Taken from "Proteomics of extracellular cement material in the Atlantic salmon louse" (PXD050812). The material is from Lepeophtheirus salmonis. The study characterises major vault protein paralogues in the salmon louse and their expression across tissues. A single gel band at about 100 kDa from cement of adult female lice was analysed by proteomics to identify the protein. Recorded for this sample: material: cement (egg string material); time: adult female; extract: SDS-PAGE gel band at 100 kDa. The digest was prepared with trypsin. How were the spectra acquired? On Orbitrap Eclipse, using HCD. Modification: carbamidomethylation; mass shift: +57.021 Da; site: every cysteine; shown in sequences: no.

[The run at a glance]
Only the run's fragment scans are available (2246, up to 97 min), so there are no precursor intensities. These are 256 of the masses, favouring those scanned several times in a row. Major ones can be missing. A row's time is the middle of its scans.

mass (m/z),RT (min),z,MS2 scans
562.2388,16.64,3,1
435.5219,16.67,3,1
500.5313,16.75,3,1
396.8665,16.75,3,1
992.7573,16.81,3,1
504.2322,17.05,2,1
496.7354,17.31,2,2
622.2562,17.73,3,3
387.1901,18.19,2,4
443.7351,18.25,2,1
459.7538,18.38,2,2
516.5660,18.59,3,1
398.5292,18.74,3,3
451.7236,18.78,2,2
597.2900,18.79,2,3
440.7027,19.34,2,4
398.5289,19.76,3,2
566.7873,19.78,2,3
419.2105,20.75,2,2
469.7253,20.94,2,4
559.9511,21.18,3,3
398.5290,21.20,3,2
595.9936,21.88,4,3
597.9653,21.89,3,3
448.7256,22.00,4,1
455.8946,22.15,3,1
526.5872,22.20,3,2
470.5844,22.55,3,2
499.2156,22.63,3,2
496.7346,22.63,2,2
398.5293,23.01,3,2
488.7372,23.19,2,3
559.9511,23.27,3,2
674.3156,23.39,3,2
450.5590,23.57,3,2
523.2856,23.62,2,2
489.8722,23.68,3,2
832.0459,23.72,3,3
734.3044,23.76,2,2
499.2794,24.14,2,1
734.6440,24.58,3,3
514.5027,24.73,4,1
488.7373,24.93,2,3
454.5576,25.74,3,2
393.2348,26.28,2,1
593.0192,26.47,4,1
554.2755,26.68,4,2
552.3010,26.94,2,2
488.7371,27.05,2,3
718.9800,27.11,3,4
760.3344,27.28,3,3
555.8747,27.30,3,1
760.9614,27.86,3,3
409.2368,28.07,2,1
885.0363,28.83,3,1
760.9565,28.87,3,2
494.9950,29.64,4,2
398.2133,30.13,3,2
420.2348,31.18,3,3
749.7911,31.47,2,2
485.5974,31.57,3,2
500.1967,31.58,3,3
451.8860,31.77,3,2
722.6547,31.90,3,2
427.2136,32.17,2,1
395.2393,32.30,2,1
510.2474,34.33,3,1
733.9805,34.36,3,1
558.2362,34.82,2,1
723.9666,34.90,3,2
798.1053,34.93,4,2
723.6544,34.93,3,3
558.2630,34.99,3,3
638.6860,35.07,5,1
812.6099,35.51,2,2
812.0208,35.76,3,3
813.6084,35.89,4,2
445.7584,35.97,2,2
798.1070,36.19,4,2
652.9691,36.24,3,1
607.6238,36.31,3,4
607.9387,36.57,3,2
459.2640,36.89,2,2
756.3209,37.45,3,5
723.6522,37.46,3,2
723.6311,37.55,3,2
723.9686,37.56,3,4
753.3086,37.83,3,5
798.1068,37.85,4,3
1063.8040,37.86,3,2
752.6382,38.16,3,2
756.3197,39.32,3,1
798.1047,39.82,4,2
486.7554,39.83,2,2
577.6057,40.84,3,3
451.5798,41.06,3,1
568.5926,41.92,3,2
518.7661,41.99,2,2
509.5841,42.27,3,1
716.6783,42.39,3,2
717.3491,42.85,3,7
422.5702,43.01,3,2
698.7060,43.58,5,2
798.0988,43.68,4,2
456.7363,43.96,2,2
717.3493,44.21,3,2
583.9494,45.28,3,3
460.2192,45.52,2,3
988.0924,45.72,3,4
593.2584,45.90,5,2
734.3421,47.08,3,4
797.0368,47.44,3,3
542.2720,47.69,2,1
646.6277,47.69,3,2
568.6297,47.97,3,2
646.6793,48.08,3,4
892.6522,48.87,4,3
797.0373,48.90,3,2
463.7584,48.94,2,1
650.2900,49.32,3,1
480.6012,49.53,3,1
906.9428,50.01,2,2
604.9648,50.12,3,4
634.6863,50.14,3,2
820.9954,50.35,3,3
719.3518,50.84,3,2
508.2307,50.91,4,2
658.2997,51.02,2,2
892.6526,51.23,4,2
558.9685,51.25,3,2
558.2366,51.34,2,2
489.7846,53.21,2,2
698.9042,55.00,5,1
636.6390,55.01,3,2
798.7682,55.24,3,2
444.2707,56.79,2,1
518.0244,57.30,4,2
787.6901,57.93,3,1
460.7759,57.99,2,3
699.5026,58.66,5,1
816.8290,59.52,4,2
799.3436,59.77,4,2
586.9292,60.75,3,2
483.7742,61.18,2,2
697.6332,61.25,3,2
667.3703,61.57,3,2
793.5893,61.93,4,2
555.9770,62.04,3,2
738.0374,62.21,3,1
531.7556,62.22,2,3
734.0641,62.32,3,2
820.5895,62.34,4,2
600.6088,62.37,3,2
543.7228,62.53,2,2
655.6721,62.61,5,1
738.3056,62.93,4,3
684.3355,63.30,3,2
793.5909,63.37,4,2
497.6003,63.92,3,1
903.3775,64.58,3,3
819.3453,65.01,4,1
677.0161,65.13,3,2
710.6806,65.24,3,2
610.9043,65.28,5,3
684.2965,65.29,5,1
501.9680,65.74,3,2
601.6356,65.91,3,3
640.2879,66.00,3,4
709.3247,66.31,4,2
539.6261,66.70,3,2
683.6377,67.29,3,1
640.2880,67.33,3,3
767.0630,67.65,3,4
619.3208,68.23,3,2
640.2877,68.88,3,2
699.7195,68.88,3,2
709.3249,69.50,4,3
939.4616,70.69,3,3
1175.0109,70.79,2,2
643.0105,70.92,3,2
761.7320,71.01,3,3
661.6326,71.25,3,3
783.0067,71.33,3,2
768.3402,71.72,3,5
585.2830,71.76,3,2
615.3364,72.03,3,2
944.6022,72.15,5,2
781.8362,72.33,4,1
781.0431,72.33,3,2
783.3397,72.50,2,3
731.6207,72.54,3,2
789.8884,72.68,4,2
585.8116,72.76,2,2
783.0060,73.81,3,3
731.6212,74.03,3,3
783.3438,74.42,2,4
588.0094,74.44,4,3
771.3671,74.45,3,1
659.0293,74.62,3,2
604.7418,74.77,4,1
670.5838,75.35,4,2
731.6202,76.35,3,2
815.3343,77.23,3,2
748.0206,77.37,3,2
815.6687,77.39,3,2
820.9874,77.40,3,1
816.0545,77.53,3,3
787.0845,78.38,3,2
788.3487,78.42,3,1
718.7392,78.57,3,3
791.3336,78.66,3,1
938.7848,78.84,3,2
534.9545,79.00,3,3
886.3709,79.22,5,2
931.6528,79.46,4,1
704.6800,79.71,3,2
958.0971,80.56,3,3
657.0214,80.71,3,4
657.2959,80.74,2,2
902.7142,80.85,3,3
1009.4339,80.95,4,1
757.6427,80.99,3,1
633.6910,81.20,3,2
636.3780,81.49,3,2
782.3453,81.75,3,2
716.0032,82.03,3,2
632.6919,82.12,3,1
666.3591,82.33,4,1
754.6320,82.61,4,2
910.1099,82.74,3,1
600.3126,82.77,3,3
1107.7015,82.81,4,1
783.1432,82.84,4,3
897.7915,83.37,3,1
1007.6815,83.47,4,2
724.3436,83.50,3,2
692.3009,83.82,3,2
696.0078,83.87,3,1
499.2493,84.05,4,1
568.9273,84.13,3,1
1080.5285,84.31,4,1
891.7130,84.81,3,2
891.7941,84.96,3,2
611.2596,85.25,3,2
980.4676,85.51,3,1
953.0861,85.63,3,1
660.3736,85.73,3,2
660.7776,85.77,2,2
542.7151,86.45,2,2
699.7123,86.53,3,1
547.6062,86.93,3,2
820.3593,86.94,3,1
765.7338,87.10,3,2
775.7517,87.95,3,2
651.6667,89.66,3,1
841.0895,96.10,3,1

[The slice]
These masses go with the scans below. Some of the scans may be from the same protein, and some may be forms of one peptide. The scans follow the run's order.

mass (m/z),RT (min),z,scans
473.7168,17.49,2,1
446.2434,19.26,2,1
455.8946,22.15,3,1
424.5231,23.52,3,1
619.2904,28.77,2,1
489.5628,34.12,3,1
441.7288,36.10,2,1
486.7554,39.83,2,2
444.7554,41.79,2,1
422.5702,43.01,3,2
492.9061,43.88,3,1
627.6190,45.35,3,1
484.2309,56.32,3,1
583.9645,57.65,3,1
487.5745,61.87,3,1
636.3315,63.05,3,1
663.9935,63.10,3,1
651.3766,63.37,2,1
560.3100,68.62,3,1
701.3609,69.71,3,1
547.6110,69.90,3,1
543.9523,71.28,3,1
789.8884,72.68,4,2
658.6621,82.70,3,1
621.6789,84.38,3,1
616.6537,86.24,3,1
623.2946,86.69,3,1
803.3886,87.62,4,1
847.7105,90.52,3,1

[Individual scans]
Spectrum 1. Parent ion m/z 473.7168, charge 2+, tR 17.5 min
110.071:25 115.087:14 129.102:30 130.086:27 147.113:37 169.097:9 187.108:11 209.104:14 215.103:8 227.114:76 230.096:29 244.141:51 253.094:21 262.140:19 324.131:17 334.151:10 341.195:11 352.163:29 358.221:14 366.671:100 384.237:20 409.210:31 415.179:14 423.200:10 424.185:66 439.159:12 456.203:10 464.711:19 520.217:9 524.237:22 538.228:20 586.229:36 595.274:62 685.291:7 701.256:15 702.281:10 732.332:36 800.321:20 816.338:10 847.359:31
Ion assignments: 147.113: y1+ +K, 262.140: y2+ +D, 409.210: y3+ +F, 524.237: y4+ +D, 595.274: y5+ +A, 732.332: y6+ +H, 366.671: y6++, 847.359: y7+ +D, 424.185: y7++, 215.103: b2+ +VD, 352.163: b3+ +H, 423.200: b4+ +A, 538.228: b5+ +D, 685.291: b6+ +F, 800.321: b7+ +D, 129.102: y1-H2O+, 130.086: y1-NH3+, 415.179: y7-H2O++, 334.151: b3-H2O+, 520.217: b5-H2O+, 187.108: a2+, 464.711: p-H2O++, 209.104: int(HA), 253.094: int(DH), 324.131: int(DHA), 439.159: int(DHAD), 110.071: H immonium
Peptide candidates: {"VDHADFDK": "99%"}
From: Alpha-mannosidase (A0A0K2U4U2)

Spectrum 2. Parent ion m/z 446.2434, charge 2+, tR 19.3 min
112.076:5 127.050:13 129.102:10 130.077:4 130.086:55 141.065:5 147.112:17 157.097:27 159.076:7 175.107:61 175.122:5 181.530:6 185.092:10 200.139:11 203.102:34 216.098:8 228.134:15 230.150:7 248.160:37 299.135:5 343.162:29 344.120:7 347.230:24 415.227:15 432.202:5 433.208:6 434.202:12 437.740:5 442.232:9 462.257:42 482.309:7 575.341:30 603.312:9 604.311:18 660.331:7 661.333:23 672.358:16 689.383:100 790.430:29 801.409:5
Ion assignments: 147.112: y1+ +K, 248.160: y2+ +T, 347.230: y3+ +V, 462.257: y4+ +D, 575.341: y5+ +I, 689.383: y6+ +N, 790.430: y7+ +T, 203.102: b2+ +TT, 129.102: y1-H2O+, 130.086: y1-NH3+, 230.150: y2-H2O+, 672.358: y6-NH3+, 185.092: b2-H2O+, 299.135: b3-H2O+, 175.107: a2+, 200.139: int(NI-CO), 216.098: int(TN), 228.134: int(NI), 343.162: int(NID), 442.232: int(NIDV)
Peptide candidates: {"TTNIDVTK": "99%"}
From: Programmed cell death 6interacting proteinlike [Bombus terrestris] (A0A0K2T5I2)

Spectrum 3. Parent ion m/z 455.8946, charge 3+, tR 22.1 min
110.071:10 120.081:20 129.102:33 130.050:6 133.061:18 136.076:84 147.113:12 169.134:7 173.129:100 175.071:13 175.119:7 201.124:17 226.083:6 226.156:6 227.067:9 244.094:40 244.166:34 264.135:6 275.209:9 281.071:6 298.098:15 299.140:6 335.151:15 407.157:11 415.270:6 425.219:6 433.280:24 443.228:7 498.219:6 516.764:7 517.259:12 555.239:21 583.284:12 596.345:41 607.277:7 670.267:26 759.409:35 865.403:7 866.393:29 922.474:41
Ion assignments: 147.113: y1+ +K, 275.209: y2+ +K, 433.280: y4+ +GT, 596.345: y5+ +Y, 759.409: y6+ +Y, 922.474: y7+ +Y, 583.284: y9++ +DQ, 201.124: b2+ +TV, 607.277: b5+ +DQY, 129.102: y1-H2O+, 415.270: y4-H2O+, 516.764: y8-H2O++, 517.259: y8-NH3++, 173.129: a2+, 244.094: int(DQ), 407.157: int(DQY), 136.076: Y immonium
Peptide candidates: {"TVDQYYYGTKK": "99%"}
From: Alpha-mannosidase (A0A0K2U4U2)

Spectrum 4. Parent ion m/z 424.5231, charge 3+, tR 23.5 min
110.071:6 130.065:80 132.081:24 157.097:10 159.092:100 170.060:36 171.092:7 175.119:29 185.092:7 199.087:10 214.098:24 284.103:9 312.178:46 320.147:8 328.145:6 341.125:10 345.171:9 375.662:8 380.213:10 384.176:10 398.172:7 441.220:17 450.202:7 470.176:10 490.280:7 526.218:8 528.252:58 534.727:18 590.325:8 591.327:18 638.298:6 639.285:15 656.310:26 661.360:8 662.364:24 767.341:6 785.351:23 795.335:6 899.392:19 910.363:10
Ion assignments: 175.119: y1+ +R, 312.178: y2+ +H, 441.220: y3+ +E, 528.252: y4+ +S, 656.310: y5+ +Q, 785.351: y6+ +E, 899.392: y7+ +N, 450.202: y7++, 638.298: y5-H2O+, 639.285: y5-NH3+, 320.147: y5-NH3++, 767.341: y6-H2O+, 384.176: y6-H2O++, 534.727: y8-NH3++, 345.171: a2+, 110.071: H immonium, 159.092: W immonium
Peptide candidates: {"WWNEQSEHR": "99%"}
From: Alpha-mannosidase (A0A0K2U4U2)

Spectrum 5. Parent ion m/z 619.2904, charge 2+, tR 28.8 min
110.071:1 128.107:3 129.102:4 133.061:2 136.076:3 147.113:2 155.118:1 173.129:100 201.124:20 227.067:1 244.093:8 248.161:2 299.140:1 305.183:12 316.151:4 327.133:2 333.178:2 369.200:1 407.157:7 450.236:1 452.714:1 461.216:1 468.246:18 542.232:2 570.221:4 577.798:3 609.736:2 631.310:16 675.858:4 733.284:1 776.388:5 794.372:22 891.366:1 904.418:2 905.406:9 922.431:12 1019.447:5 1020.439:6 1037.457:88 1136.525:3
Relative to scan 3, the neutral mass is about 128.10 Da lighter. Shared peaks include that scan's b2+ and y1+. Moved by the same mass: scan 3's y4+ to 305.183 (y3+ here), y5+ to 468.246 (y4+ here), y6+ to 631.310 (y5+ here), y7+ to 794.372 (y6+ here).
Ion assignments: 147.113: y1+ +K, 248.161: y2+ +T, 305.183: y3+ +G, 468.246: y4+ +Y, 631.310: y5+ +Y, 794.372: y6+ +Y, 922.431: y7+ +Q, 1037.457: y8+ +D, 1136.525: y9+ +V, 201.124: b2+ +TV, 316.151: b3+ +D, 129.102: y1-H2O+, 450.236: y4-H2O+, 904.418: y7-H2O+, 905.406: y7-NH3+, 452.714: y7-H2O++, 1019.447: y8-H2O+, 1020.439: y8-NH3+, 173.129: a2+, 244.093: int(DQ), 299.140: int(YY-CO), 327.133: int(YY), 407.157: int(DQY), 570.221: int(DQYY), 136.076: Y immonium
Peptide candidates: {"TVDQYYYGTK": "99%"}
From: Alpha-mannosidase (A0A0K2U4U2)

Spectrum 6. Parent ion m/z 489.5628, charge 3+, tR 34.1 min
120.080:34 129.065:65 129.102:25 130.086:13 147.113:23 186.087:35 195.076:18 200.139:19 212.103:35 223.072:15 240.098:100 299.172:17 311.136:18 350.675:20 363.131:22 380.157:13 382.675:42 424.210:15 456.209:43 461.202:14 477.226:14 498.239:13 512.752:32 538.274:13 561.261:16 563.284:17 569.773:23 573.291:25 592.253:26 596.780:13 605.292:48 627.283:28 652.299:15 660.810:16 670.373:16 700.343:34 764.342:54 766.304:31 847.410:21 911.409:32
Ion assignments: 147.113: y1+ +K, 498.239: y4+ +M(ox)GF, 627.283: y5+ +E, 764.342: y6+ +H, 382.675: y6++, 911.409: y7+ +F, 456.209: y7++, 512.752: y8++ +L, 569.773: y9++ +N, 605.292: y10++ +A, 129.102: y1-H2O+, 130.086: y1-NH3+, 563.284: y5-CH4SO+, 700.343: y6-CH4SO+, 350.675: y6-CH4SO++, 847.410: y7-CH4SO+, 424.210: y7-CH4SO++, 561.261: y9-NH3++, 573.291: y10-CH4SO++, 596.780: y10-NH3++, 660.810: y11-NH3++, 240.098: b2-H2O+, 311.136: b3-H2O+, 186.087: int(AN), 299.172: int(ANL), 120.080: F immonium
Peptide candidates: {"EQANLFHEM(ox)GFK": "99%"}
From: Alpha-mannosidase (A0A0K2U4U2)

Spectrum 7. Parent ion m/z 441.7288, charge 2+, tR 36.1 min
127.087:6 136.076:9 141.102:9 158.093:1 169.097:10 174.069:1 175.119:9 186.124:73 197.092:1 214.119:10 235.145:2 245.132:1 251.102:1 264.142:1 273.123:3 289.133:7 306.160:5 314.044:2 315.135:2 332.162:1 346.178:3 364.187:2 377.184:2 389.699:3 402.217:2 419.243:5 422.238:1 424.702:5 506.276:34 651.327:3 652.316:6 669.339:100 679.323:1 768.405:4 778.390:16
Ion assignments: 175.119: y1+ +R, 306.160: y2+ +M, 419.243: y3+ +L, 506.276: y4+ +S, 669.339: y5+ +Y, 768.405: y6+ +V, 214.119: b2+ +NV, 377.184: b3+ +Y, 158.093: y1-NH3+, 289.133: y2-NH3+, 402.217: y3-NH3+, 651.327: y5-H2O+, 652.316: y5-NH3+, 197.092: b2-NH3+, 186.124: a2+, 245.132: int(LM), 251.102: int(YS), 332.162: int(SLM), 346.178: int(YSL-H2O), 364.187: int(YSL), 136.076: Y immonium
Peptide candidates: {"NVYSLMR": "99%"}
From: Alpha-mannosidase (A0A0K2U4U2)

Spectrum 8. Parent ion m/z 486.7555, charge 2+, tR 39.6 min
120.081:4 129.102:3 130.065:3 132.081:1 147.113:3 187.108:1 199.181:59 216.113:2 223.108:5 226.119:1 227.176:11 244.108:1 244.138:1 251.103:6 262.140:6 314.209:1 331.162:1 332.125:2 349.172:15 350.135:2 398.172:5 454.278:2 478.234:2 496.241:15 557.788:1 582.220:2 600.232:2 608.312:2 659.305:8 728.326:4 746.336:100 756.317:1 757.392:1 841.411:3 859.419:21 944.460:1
Ion assignments: 147.113: y1+ +K, 262.140: y2+ +D, 349.172: y3+ +S, 496.241: y4+ +F, 659.305: y5+ +Y, 746.336: y6+ +S, 859.419: y7+ +I, 227.176: b2+ +II, 314.209: b3+ +S, 129.102: y1-H2O+, 331.162: y3-H2O+, 728.326: y6-H2O+, 841.411: y7-H2O+, 199.181: a2+, 223.108: int(SY-CO), 251.103: int(SY), 332.125: int(FSD-H2O), 350.135: int(FSD), 398.172: int(SYF), 120.081: F immonium
Peptide candidates: {"IISYFSDK": "99%"}
From: Alpha-mannosidase (A0A0K2U4U2)

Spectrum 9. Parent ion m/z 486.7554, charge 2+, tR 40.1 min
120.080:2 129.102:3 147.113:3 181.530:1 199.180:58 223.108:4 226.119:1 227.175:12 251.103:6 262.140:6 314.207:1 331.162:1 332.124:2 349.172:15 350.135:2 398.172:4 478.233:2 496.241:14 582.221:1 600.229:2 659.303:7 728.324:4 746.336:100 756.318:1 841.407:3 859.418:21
The same precursor as scan 8. Recurring here: scan 8's b3+, y1+, y2+, y3+, y4+, y5+, y6+ and y7+.
Ion assignments: 147.113: y1+ +K, 262.140: y2+ +D, 349.172: y3+ +S, 496.241: y4+ +F, 659.303: y5+ +Y, 746.336: y6+ +S, 859.418: y7+ +I, 227.175: b2+ +II, 314.207: b3+ +S, 129.102: y1-H2O+, 331.162: y3-H2O+, 478.233: y4-H2O+, 728.324: y6-H2O+, 841.407: y7-H2O+, 199.180: a2+, 223.108: int(SY-CO), 251.103: int(SY), 332.124: int(FSD-H2O), 350.135: int(FSD), 398.172: int(SYF), 120.080: F immonium
Peptide candidates: {"IISYFSDK": "99%"}
From: Alpha-mannosidase (A0A0K2U4U2)

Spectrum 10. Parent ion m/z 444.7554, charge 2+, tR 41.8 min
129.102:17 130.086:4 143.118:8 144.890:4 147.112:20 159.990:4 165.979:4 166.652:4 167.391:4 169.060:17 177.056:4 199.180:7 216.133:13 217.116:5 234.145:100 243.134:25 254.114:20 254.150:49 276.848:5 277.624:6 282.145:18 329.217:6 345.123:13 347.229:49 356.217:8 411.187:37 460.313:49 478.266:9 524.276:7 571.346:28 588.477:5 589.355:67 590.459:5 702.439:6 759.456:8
Ion assignments: 147.112: y1+ +K, 234.145: y2+ +S, 347.229: y3+ +L, 460.313: y4+ +L, 589.355: y5+ +E, 702.439: y6+ +I, 759.456: y7+ +G, 129.102: y1-H2O+, 130.086: y1-NH3+, 216.133: y2-H2O+, 217.116: y2-NH3+, 329.217: y3-H2O+, 571.346: y5-H2O+, 169.060: b2-H2O+, 282.145: b3-H2O+, 411.187: b4-H2O+, 524.276: b5-H2O+, 243.134: int(IE), 356.217: int(IEL)
Peptide candidates: {"EGIELLSK": "99%"}
From: Programmed cell death 6interacting proteinlike [Bombus terrestris] (A0A0K2T5I2)

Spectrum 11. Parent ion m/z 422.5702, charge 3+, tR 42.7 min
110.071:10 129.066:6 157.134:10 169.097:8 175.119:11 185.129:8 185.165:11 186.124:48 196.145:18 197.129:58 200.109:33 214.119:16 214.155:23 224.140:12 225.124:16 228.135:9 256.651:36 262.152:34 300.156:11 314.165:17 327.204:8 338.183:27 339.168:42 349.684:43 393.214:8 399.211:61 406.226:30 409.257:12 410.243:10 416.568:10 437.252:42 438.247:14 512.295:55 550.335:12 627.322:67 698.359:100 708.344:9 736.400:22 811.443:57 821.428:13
Ion assignments: 175.119: y1+ +R, 262.152: y2+ +S, 399.211: y3+ +H, 200.109: y3++, 512.295: y4+ +L, 256.651: y4++, 627.322: y5+ +D, 314.165: y5++, 698.359: y6+ +A, 349.684: y6++, 811.443: y7+ +L, 406.226: y7++, 224.140: b2-H2O+, 225.124: b2-NH3+, 338.183: b3-H2O+, 339.168: b3-NH3+, 437.252: b4-H2O+, 550.335: b5-H2O+, 736.400: b7-H2O+, 214.155: a2+, 416.568: p-H2O+++, 157.134: int(LA-CO), 185.129: int(LA), 186.124: int(NV-CO), 214.119: int(NV), 228.135: int(LN), 300.156: int(LAD), 327.204: int(LNV), 110.071: H immonium
Peptide candidates: {"QLNVLADLHSR": "99%"}
From: Alpha-mannosidase (A0A0K2U4U2)

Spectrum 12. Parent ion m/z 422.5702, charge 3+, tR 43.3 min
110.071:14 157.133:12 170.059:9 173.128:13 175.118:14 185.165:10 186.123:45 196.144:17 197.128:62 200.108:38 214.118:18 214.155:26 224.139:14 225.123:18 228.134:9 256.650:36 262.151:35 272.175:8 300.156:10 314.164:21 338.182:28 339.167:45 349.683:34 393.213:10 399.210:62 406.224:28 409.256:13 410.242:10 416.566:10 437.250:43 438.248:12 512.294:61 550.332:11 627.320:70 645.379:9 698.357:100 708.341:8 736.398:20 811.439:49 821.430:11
Same precursor as scan 11. Shared peaks include scan 11's y4+, y4++, y5+, y5++, y6+, y6++, y7+ and y7++.
Ion assignments: 175.118: y1+ +R, 262.151: y2+ +S, 399.210: y3+ +H, 200.108: y3++, 512.294: y4+ +L, 256.650: y4++, 627.320: y5+ +D, 314.164: y5++, 698.357: y6+ +A, 349.683: y6++, 811.439: y7+ +L, 406.224: y7++, 224.139: b2-H2O+, 225.123: b2-NH3+, 338.182: b3-H2O+, 339.167: b3-NH3+, 437.250: b4-H2O+, 550.332: b5-H2O+, 736.398: b7-H2O+, 214.155: a2+, 416.566: p-H2O+++, 186.123: int(NV-CO), 214.118: int(NV), 228.134: int(LN), 300.156: int(LAD), 110.071: H immonium
Peptide candidates: {"QLNVLADLHSR": "99%"}
From: Alpha-mannosidase (A0A0K2U4U2)

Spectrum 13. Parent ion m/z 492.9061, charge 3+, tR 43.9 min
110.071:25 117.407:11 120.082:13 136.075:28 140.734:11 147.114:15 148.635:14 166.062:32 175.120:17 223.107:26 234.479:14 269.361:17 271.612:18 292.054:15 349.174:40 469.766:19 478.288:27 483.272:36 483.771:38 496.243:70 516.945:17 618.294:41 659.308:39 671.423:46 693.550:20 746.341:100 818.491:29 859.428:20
Relative to scan 8, this peptide measures about 504.20 Da heavier. Shared peaks include that scan's y1+, y3+, y4+, y5+, y6+ and y7+.
Ion assignments: 147.114: y1+ +K, 349.174: y3+ +SD, 496.243: y4+ +F, 659.308: y5+ +Y, 746.341: y6+ +S, 859.428: y7+ +I, 618.294: b5+, 120.082: F immonium, 136.075: Y immonium
Peptide candidates: {"NM(ox)DKIISYFSDK": "99%"}
From: Alpha-mannosidase (A0A0K2U4U2)

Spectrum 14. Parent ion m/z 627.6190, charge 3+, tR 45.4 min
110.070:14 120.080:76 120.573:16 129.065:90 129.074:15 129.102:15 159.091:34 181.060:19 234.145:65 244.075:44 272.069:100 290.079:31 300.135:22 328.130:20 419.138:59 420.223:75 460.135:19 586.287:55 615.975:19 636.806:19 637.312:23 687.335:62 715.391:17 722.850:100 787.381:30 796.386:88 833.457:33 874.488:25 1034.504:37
Ion assignments: 234.145: y2+ +SK, 420.223: y3+ +W, 874.488: y7+, 1034.504: y8+ +C, 586.287: y9++ +H, 636.806: y10++ +T, 687.335: y11++ +T, 722.850: y12++ +A, 796.386: y13++ +F, 290.079: b2+ +EC, 129.102: y1-H2O+, 787.381: y13-H2O++, 272.069: b2-H2O+, 419.138: b3-H2O+, 110.070: H immonium, 120.080: F immonium, 159.091: W immonium, 637.312: y10++ 13C
Peptide candidates: {"ECFATTHCIQNVWSK": "99%"}
From: Uncharacterized protein (A0A0K2U7X5)

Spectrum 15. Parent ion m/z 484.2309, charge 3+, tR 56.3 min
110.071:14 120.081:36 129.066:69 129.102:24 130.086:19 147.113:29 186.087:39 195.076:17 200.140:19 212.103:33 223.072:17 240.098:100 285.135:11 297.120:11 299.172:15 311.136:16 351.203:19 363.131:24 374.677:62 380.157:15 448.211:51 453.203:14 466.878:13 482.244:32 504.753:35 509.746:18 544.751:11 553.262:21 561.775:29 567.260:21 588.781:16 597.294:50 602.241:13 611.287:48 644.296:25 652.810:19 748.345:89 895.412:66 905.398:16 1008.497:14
Relative to scan 6, this peptide measures about 16.00 Da lighter. Shared peaks include scan 6's y1+. Shifted by that mass, divided by the ion's charge: that scan's y4+ to 482.244, y5+ to 611.287, y6+ to 748.345, y6++ to 374.677, y7+ to 895.412.
Ion assignments: 147.113: y1+ +K, 351.203: y3+ +GF, 482.244: y4+ +M, 611.287: y5+ +E, 748.345: y6+ +H, 374.677: y6++, 895.412: y7+ +F, 448.211: y7++, 1008.497: y8+ +L, 504.753: y8++, 561.775: y9++ +N, 597.294: y10++ +A, 129.102: y1-H2O+, 130.086: y1-NH3+, 553.262: y9-NH3++, 588.781: y10-NH3++, 652.810: y11-NH3++, 240.098: b2-H2O+, 311.136: b3-H2O+, 186.087: int(AN), 285.135: int(FH), 299.172: int(ANL), 110.071: H immonium, 120.081: F immonium
Peptide candidates: {"EQANLFHEMGFK": "99%"}
From: Alpha-mannosidase (A0A0K2U4U2)

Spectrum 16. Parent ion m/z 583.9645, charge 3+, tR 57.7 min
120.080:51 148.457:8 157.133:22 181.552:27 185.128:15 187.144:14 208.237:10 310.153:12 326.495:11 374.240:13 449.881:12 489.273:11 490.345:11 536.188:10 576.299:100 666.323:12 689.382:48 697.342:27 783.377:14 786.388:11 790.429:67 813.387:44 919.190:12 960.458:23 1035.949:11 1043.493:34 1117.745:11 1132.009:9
Ion assignments: 374.240: y3+ +NIK, 576.299: y5+ +SD, 689.382: y6+ +L, 790.429: y7+ +T, 697.342: y12++, 783.377: y14++ +TA, 185.128: b2+ +LA, 666.323: b7+, 813.387: b8+ +F, 960.458: b9+ +F, 1043.493: b10-H2O+, 157.133: a2+, 310.153: int(TAH), 120.080: F immonium
Peptide candidates: {"LATAHDGFFTLSDNIK": "99%"}
From: Programmed cell death 6interacting proteinlike [Bombus terrestris] (A0A0K2T5I2)

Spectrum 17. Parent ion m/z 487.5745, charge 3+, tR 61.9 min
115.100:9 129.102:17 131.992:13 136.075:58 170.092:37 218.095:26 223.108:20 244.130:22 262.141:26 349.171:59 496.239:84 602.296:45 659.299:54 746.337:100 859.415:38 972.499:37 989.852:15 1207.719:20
Against scan 13, this peptide measures about 15.99 Da lighter. Recurring here: scan 13's y3+, y4+, y5+, y6+ and y7+. Moved by the same mass: that scan's b5+ to 602.296.
Ion assignments: 262.141: y2+ +DK, 349.171: y3+ +S, 496.239: y4+ +F, 659.299: y5+ +Y, 746.337: y6+ +S, 859.415: y7+ +I, 972.499: y8+ +I, 602.296: b5+, 129.102: y1-H2O+, 244.130: y2-H2O+, 218.095: a2+, 136.075: Y immonium
Peptide candidates: {"NMDKIISYFSDK": "99%"}
From: Alpha-mannosidase (A0A0K2U4U2)

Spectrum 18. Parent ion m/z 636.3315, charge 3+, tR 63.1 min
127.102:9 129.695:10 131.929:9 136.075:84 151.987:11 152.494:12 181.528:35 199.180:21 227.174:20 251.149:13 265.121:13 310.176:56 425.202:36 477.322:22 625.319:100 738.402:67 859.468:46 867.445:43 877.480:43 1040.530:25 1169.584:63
Ion assignments: 310.176: y2+ +YK, 425.202: y3+ +D, 625.319: y5+ +SI, 738.402: y6+ +I, 867.445: y7+ +E, 227.174: b2+ +LI, 477.322: b4+ +LH, 877.480: b8+, 1169.584: b10+ +YE, 859.468: b8-H2O+, 199.180: a2+, 251.149: int(LH), 265.121: int(TY), 136.075: Y immonium
Peptide candidates: {"LILHPDSTYEISIDYK": "99%"}
From: Calnexin (A0A0K2V3Q3)

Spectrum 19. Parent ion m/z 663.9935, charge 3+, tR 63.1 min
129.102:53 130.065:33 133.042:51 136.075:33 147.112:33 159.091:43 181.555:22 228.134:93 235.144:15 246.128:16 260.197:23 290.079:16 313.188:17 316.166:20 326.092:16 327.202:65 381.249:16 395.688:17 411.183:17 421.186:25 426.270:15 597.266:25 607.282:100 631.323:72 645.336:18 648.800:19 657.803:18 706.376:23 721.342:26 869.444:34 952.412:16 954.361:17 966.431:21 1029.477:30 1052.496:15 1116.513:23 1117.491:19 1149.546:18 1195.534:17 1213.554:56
Ion assignments: 147.112: y1+ +K, 260.197: y2+ +L, 706.376: y6+, 869.444: y7+ +Y, 1029.477: y8+ +C, 1116.513: y9+ +S, 1213.554: y10+ +P, 607.282: y10++, 657.803: y11++ +T, 228.134: b2+ +LN, 327.202: b3+ +V, 426.270: b4+ +V, 129.102: y1-H2O+, 648.800: y11-H2O++, 313.188: int(NVV), 133.042: C(cam) immonium, 136.075: Y immonium
Peptide candidates: {"LNVVYSTPSCYM(ox)EAVLK": "99%"}
From: Alpha-mannosidase (A0A0K2U4U2)

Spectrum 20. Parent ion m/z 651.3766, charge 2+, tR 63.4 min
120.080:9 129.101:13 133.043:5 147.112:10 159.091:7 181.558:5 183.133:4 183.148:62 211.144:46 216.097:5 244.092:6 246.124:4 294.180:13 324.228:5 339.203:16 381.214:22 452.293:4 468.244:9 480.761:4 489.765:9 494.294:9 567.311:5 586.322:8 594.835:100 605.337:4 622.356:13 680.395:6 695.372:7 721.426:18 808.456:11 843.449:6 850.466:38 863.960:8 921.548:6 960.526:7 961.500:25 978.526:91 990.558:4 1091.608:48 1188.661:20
Ion assignments: 147.112: y1+ +K, 294.180: y2+ +F, 381.214: y3+ +S, 494.294: y4+ +I, 622.356: y5+ +Q, 721.426: y6+ +V, 850.466: y7+ +E, 978.526: y8+ +Q, 489.765: y8++, 1091.608: y9+ +I, 1188.661: y10+ +P, 594.835: y10++, 211.144: b2+ +IP, 324.228: b3+ +I, 680.395: b6+ +QEV, 808.456: b7+ +Q, 921.548: b8+ +I, 129.101: y1-H2O+, 960.526: y8-H2O+, 961.500: y8-NH3+, 480.761: y8-H2O++, 586.322: y10-NH3++, 990.558: b9-H2O+, 183.148: a2+, 339.203: int(PIQ), 468.244: int(PIQE), 567.311: int(PIQEV), 695.372: int(PIQEVQ), 120.080: F immonium
Peptide candidates: {"IPIQEVQISFK": "99%"}
From: Programmed cell death 6interacting proteinlike [Bombus terrestris] (A0A0K2T5I2)

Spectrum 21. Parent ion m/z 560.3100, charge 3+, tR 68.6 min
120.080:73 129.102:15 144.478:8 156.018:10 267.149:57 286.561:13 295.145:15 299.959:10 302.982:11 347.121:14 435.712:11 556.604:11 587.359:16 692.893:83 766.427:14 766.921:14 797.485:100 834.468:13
Ion assignments: 587.359: y5+, 797.485: y7+ +PL, 692.893: y13++, 766.427: y14++ +F, 295.145: b2+ +FF, 267.149: a2+, 347.121: int(SGSD), 120.080: F immonium, 766.921: y14++ 13C
Peptide candidates: {"FFSGSDLKPLGIIER": "90%"}
From: Transducin betalike protein 2like [Aplysia californica] (A0A0K2UJF4)

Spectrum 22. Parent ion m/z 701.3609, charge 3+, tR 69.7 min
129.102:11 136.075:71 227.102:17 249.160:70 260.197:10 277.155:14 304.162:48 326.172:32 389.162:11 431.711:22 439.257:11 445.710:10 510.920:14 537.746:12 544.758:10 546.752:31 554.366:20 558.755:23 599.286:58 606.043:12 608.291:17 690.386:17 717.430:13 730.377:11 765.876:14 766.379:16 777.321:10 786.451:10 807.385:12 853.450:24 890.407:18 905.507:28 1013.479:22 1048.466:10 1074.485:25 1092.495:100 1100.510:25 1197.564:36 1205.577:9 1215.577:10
Ion assignments: 260.197: y2+ +LK, 690.386: y6+, 853.450: y7+ +Y, 1013.479: y8+ +C, 1100.510: y9+ +S, 1197.564: y10+ +P, 599.286: y10++, 554.366: b5+, 717.430: b6+ +Y, 905.507: b8+ +ST, 129.102: y1-H2O+, 786.451: b7-H2O+, 136.075: Y immonium
Peptide candidates: {"KLNVVYSTPSCYMEAVLK": "90%"}
From: Alpha-mannosidase (A0A0K2U4U2)

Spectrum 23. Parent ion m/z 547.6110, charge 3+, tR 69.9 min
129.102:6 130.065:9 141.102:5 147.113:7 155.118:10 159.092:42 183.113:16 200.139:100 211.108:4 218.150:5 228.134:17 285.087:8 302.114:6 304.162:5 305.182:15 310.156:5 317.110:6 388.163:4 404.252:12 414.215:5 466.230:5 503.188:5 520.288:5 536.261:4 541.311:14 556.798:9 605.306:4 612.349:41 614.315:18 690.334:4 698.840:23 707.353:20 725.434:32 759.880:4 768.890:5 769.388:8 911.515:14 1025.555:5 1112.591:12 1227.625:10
Ion assignments: 147.113: y1+ +K, 218.150: y2+ +A, 305.182: y3+ +S, 404.252: y4+ +V, 541.311: y5+ +H, 612.349: y6+ +A, 725.434: y7+ +I, 911.515: y8+ +W, 1025.555: y9+ +N, 1112.591: y10+ +S, 556.798: y10++, 1227.625: y11+ +D, 614.315: y11++, 707.353: y12++ +W, 228.134: b2+ +NL, 414.215: b3+ +W, 129.102: y1-H2O+, 605.306: y11-H2O++, 698.840: y12-NH3++, 211.108: b2-NH3+, 200.139: a2+, 302.114: int(WD), 317.110: int(DSN), 388.163: int(SNW), 503.188: int(WDSN), 159.092: W immonium
Peptide candidates: {"NLWDSNWIAHVSAK": "99%"}
From: Programmed cell death 6interacting proteinlike [Bombus terrestris] (A0A0K2T5I2)

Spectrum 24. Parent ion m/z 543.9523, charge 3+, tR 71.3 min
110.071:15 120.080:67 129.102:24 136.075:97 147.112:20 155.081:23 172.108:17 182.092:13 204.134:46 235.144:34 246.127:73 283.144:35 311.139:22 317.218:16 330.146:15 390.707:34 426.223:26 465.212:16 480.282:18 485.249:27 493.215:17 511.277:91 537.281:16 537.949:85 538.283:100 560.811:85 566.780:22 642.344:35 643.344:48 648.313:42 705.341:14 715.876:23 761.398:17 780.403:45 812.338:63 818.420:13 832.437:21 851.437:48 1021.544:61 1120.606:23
Ion assignments: 147.112: y1+ +K, 204.134: y2+ +G, 317.218: y3+ +L, 480.282: y4+ +Y, 643.344: y5+ +Y, 780.403: y6+ +H, 390.707: y6++, 851.437: y7+ +A, 426.223: y7++, 1021.544: y9+ +GL, 511.277: y9++, 1120.606: y10+ +V, 560.811: y10++, 642.344: y11++ +Y, 715.876: y12++ +F, 129.102: y1-H2O+, 182.092: b2-H2O+, 330.146: b3-NH3+, 648.313: b6-H2O+, 761.398: b7-H2O+, 832.437: b8-H2O+, 485.249: b9-H2O++, 566.780: b10-H2O++, 705.341: b12-NH3++, 172.108: a2+, 537.949: p-H2O+++, 283.144: int(FY-CO), 311.139: int(FY), 110.071: H immonium, 120.080: F immonium, 136.075: Y immonium, 538.283: p-H2O+++ 13C
Peptide candidates: {"QAFYVGLAHYYLGK": "99%"}
From: Programmed cell death 6interacting proteinlike [Bombus terrestris] (A0A0K2T5I2)

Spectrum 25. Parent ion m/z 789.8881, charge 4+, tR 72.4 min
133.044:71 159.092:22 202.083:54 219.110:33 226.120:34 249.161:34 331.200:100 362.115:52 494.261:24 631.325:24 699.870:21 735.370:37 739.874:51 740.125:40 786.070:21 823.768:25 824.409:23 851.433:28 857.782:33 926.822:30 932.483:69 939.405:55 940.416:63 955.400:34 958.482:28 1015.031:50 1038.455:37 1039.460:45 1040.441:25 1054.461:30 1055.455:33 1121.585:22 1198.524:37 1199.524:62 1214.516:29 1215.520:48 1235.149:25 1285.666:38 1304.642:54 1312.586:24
Ion assignments: 1304.642: y11+, 851.433: y14++ +HFI, 786.070: y20+++, 1235.149: y21++ +L, 823.768: y21+++, 1285.666: y22++ +T, 932.483: y24+++ +PQ, 202.083: b2+ +SN, 362.115: b3+ +C, 133.044: C(cam) immonium, 159.092: W immonium
Peptide candidates: {"SNCPQTLDNVLNVHFIPHTHDDVGWLK": "90%"}
From: Alpha-mannosidase (A0A0K2U4U2)

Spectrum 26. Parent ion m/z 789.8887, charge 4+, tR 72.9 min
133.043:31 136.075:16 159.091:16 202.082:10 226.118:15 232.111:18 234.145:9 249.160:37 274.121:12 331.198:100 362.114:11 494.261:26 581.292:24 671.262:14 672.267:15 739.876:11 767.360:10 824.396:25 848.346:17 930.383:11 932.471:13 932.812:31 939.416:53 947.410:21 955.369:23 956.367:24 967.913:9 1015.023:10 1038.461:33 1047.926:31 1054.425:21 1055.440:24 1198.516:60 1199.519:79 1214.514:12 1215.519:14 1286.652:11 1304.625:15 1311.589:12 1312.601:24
Same precursor as scan 25. Recurring here: scan 25's b2+, b3+, y11+ and y24+++.
Ion assignments: 1304.625: y11+, 932.471: y24+++, 202.082: b2+ +SN, 362.114: b3+ +C, 1286.652: y11-H2O+, 133.043: C(cam) immonium, 159.091: W immonium, 932.812: y24+++ 13C
Peptide candidates: {"SNCPQTLDNVLNVHFIPHTHDDVGWLK": "60%"}
From: Alpha-mannosidase (A0A0K2U4U2), if the peptide is right

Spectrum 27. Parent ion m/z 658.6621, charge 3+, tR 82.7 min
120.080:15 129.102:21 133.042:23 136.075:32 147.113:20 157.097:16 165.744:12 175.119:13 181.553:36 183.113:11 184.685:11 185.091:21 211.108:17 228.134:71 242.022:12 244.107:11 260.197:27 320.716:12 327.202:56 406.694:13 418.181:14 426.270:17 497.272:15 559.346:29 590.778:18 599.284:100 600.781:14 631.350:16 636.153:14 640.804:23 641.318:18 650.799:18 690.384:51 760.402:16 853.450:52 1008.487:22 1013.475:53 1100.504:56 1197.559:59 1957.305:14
Against scan 19, the neutral mass is about 15.99 Da lighter. Shared peaks include scan 19's b2+, b3+, b4+, y1+ and y2+. Shifted by that mass: scan 19's y6+ to 690.384, y7+ to 853.450, y8+ to 1013.475, y9+ to 1100.504, y10+ to 1197.559.
Ion assignments: 147.113: y1+ +K, 260.197: y2+ +L, 559.346: y5+ +EAV, 690.384: y6+ +M, 853.450: y7+ +Y, 1013.475: y8+ +C, 1100.504: y9+ +S, 1197.559: y10+ +P, 599.284: y10++, 228.134: b2+ +LN, 327.202: b3+ +V, 426.270: b4+ +V, 129.102: y1-H2O+, 640.804: y11-H2O++, 211.108: b2-NH3+, 157.097: int(PS-CO), 185.091: int(PS), 133.042: C(cam) immonium, 136.075: Y immonium
Peptide candidates: {"LNVVYSTPSCYMEAVLK": "99%"}
From: Alpha-mannosidase (A0A0K2U4U2)

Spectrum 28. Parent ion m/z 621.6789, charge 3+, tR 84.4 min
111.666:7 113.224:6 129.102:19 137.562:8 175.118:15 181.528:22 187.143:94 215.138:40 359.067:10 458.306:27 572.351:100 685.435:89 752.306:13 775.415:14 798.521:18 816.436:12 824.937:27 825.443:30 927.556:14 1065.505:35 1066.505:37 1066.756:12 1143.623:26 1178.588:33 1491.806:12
Ion assignments: 175.118: y1+ +R, 458.306: y4+ +GII, 572.351: y5+ +N, 685.435: y6+ +I, 798.521: y7+ +I, 927.556: y8+ +E, 1143.623: y10+ +TD, 775.415: y13++ +DKY, 824.937: y14++ +V, 215.138: b2+ +TL, 1065.505: b9+, 1178.588: b10+ +I, 816.436: y14-NH3++, 187.143: a2+, 825.443: y14++ 13C, 1066.505: b9+ 13C
Peptide candidates: {"TLVDKYTDEIINGIIR": "99%"}
From: Uncharacterized protein (A0A0K2U7X5)

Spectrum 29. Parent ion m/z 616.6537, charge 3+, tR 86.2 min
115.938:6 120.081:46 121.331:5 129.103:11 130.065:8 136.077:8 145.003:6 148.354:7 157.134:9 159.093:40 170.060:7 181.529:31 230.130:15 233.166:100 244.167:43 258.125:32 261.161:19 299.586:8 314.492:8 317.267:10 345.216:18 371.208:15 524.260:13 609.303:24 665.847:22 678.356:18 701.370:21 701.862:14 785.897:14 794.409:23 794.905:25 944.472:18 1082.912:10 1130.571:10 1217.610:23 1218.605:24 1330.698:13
Ion assignments: 244.167: y2+ +PK, 345.216: y3+ +T, 678.356: y5+ +FW, 944.472: y7+ +EH, 1130.571: y9+ +SV, 1217.610: y10+ +S, 609.303: y10++, 1330.698: y11+ +L, 665.847: y11++, 701.370: y12++ +A, 794.409: y13++ +W, 261.161: b2+ +FI, 129.103: y1-H2O+, 785.897: y13-NH3++, 233.166: a2+, 230.130: int(WA-CO), 258.125: int(WA), 371.208: int(IWA), 120.081: F immonium, 159.093: W immonium, 794.905: y13++ 13C, 1218.605: y10+ 13C
Peptide candidates: {"FIWALSSVEHFWTPK": "99%"}
From: Vitellogenin domain-containing protein (A0A0K2UIS3)

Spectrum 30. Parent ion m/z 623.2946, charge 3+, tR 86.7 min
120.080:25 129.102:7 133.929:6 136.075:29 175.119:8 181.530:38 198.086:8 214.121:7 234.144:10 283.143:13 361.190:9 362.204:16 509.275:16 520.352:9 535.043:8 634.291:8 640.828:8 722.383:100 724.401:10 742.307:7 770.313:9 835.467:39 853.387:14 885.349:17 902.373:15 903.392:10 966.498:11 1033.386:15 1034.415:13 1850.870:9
Ion assignments: 234.144: y2+ +SK, 362.204: y3+ +Q, 509.275: y4+ +F, 722.383: y6+ +VN, 835.467: y7+ +L, 966.498: y8+ +M, 902.373: b7+, 129.102: y1-H2O+, 770.313: b6-H2O+, 885.349: b7-NH3+, 283.143: a2+, 214.121: int(VN), 361.190: int(VNF), 120.080: F immonium, 136.075: Y immonium
Peptide candidates: {"FYNDFTNMLVNFQSK": "90%"}
From: Programmed cell death 6interacting proteinlike [Bombus terrestris] (A0A0K2T5I2)

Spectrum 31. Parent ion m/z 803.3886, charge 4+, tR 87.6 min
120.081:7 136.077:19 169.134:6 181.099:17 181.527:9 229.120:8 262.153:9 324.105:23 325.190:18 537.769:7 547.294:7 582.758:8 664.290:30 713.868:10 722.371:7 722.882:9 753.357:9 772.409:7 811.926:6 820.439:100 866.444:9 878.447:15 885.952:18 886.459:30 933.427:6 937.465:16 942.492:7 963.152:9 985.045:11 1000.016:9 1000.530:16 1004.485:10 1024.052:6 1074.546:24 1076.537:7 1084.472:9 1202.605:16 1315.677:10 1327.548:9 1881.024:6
Ion assignments: 262.153: y2+ +SR, 753.357: y6+, 866.444: y7+ +I, 937.465: y8+ +A, 1074.546: y9+ +H, 537.769: y9++, 1202.605: y10+ +Q, 1315.677: y11+ +I, 722.371: y12++ +Q, 820.439: y14++ +PV, 547.294: y14+++, 885.952: y15++ +M, 942.492: y16++ +L, 1000.016: y17++ +D, 963.152: y25+++, 324.105: b2+ +YC, 1084.472: b9+, 1327.548: b11+ +QD, 664.290: b11++, 713.868: y12-NH3++, 811.926: y14-NH3++, 229.120: int(DL), 325.190: int(PVQ), 120.081: F immonium, 136.077: Y immonium, 886.459: y15++ 13C
Peptide candidates: {"YCAGEKDLFQDLMPVQIQHAINTFESR": "99%"}
From: Programmed cell death 6interacting proteinlike [Bombus terrestris] (A0A0K2T5I2)

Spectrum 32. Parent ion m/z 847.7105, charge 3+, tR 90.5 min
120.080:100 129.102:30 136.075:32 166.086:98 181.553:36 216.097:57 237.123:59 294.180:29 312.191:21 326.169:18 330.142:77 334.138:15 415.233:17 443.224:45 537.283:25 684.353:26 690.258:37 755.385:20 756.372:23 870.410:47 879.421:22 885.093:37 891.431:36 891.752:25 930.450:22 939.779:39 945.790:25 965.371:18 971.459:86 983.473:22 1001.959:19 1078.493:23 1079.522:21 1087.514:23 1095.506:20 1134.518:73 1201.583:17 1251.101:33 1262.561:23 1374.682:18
Ion assignments: 294.180: y2+ +FK, 537.283: y4+ +GW, 684.353: y5+ +F, 755.385: y6+ +A, 870.410: y7+ +D, 971.459: y8+ +T, 1134.518: y9+ +Y, 1262.561: y10+ +Q, 216.097: b2+ +TN, 330.142: b3+ +N, 443.224: b4+ +L, 129.102: y1-H2O+, 334.138: int(DAF), 120.080: F immonium, 136.075: Y immonium
Peptide candidates: {"TNNLPMTMGGDFQYTDAFGWFK": "99%"}
From: Alpha-mannosidase (A0A0K2U4U2)

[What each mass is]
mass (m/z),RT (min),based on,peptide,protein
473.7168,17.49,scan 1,VDHADFDK,Alpha-mannosidase (A0A0K2U4U2)
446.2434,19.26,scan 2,TTNIDVTK,Programmed cell death 6interacting proteinlike [Bombus terrestris] (A0A0K2T5I2)
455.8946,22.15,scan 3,TVDQYYYGTKK,Alpha-mannosidase (A0A0K2U4U2)
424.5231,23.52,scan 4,WWNEQSEHR,Alpha-mannosidase (A0A0K2U4U2)
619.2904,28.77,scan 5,TVDQYYYGTK,Alpha-mannosidase (A0A0K2U4U2)
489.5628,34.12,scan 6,EQANLFHEM(ox)GFK,Alpha-mannosidase (A0A0K2U4U2)
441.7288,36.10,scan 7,NVYSLMR,Alpha-mannosidase (A0A0K2U4U2)
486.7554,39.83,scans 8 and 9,IISYFSDK,Alpha-mannosidase (A0A0K2U4U2)
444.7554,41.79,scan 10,EGIELLSK,Programmed cell death 6interacting proteinlike [Bombus terrestris] (A0A0K2T5I2)
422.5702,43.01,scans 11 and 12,QLNVLADLHSR,Alpha-mannosidase (A0A0K2U4U2)
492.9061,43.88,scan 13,NM(ox)DKIISYFSDK,Alpha-mannosidase (A0A0K2U4U2)
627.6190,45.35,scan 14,ECFATTHCIQNVWSK,Uncharacterized protein (A0A0K2U7X5)
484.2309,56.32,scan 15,EQANLFHEMGFK,Alpha-mannosidase (A0A0K2U4U2)
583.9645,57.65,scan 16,LATAHDGFFTLSDNIK,Programmed cell death 6interacting proteinlike [Bombus terrestris] (A0A0K2T5I2)
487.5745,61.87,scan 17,NMDKIISYFSDK,Alpha-mannosidase (A0A0K2U4U2)
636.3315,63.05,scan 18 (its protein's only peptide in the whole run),LILHPDSTYEISIDYK,Calnexin (A0A0K2V3Q3) (rests on one peptide)
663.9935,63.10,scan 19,LNVVYSTPSCYM(ox)EAVLK,Alpha-mannosidase (A0A0K2U4U2)
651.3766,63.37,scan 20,IPIQEVQISFK,Programmed cell death 6interacting proteinlike [Bombus terrestris] (A0A0K2T5I2)
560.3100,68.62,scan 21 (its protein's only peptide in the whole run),FFSGSDLKPLGIIER,Transducin betalike protein 2like [Aplysia californica] (A0A0K2UJF4) (rests on one peptide)
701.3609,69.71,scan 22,KLNVVYSTPSCYMEAVLK,Alpha-mannosidase (A0A0K2U4U2)
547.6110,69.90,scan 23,NLWDSNWIAHVSAK,Programmed cell death 6interacting proteinlike [Bombus terrestris] (A0A0K2T5I2)
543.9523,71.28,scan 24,QAFYVGLAHYYLGK,Programmed cell death 6interacting proteinlike [Bombus terrestris] (A0A0K2T5I2)
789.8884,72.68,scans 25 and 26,SNCPQTLDNVLNVHFIPHTHDDVGWLK,Alpha-mannosidase (A0A0K2U4U2)
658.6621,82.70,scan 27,LNVVYSTPSCYMEAVLK,Alpha-mannosidase (A0A0K2U4U2)
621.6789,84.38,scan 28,TLVDKYTDEIINGIIR,Uncharacterized protein (A0A0K2U7X5)
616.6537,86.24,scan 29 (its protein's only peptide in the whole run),FIWALSSVEHFWTPK,Vitellogenin domain-containing protein (A0A0K2UIS3) (rests on one peptide)
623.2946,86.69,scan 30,FYNDFTNMLVNFQSK,Programmed cell death 6interacting proteinlike [Bombus terrestris] (A0A0K2T5I2)
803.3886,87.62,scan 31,YCAGEKDLFQDLMPVQIQHAINTFESR,Programmed cell death 6interacting proteinlike [Bombus terrestris] (A0A0K2T5I2)
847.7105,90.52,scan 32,TNNLPMTMGGDFQYTDAFGWFK,Alpha-mannosidase (A0A0K2U4U2)

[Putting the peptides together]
- Scans 1, 3, 4, 5, 6, 7, 8, 9, 11, 12, 13, 15, 17, 19, 22, 25, 27 and 32: 13 peptides of Alpha-mannosidase (A0A0K2U4U2). These scans cover residues 30-67, 104-112, 180-191, 198-205, 276-309, 311-328 and 378-395 of its 927 residues. Scan 26 may belong here too.
- Scans 2, 10, 16, 20, 23, 24, 30 and 31: 8 peptides of Programmed cell death 6interacting proteinlike [Bombus terrestris] (A0A0K2T5I2). These scans cover residues 11-18, 78-88, 232-259, 351-377, 522-529, 659-674 and 679-693 of its 845 residues.
- Scans 14 and 28: 2 peptides of Uncharacterized protein (A0A0K2U7X5). These scans cover residues 45-59 and 511-526 of its 1050 residues.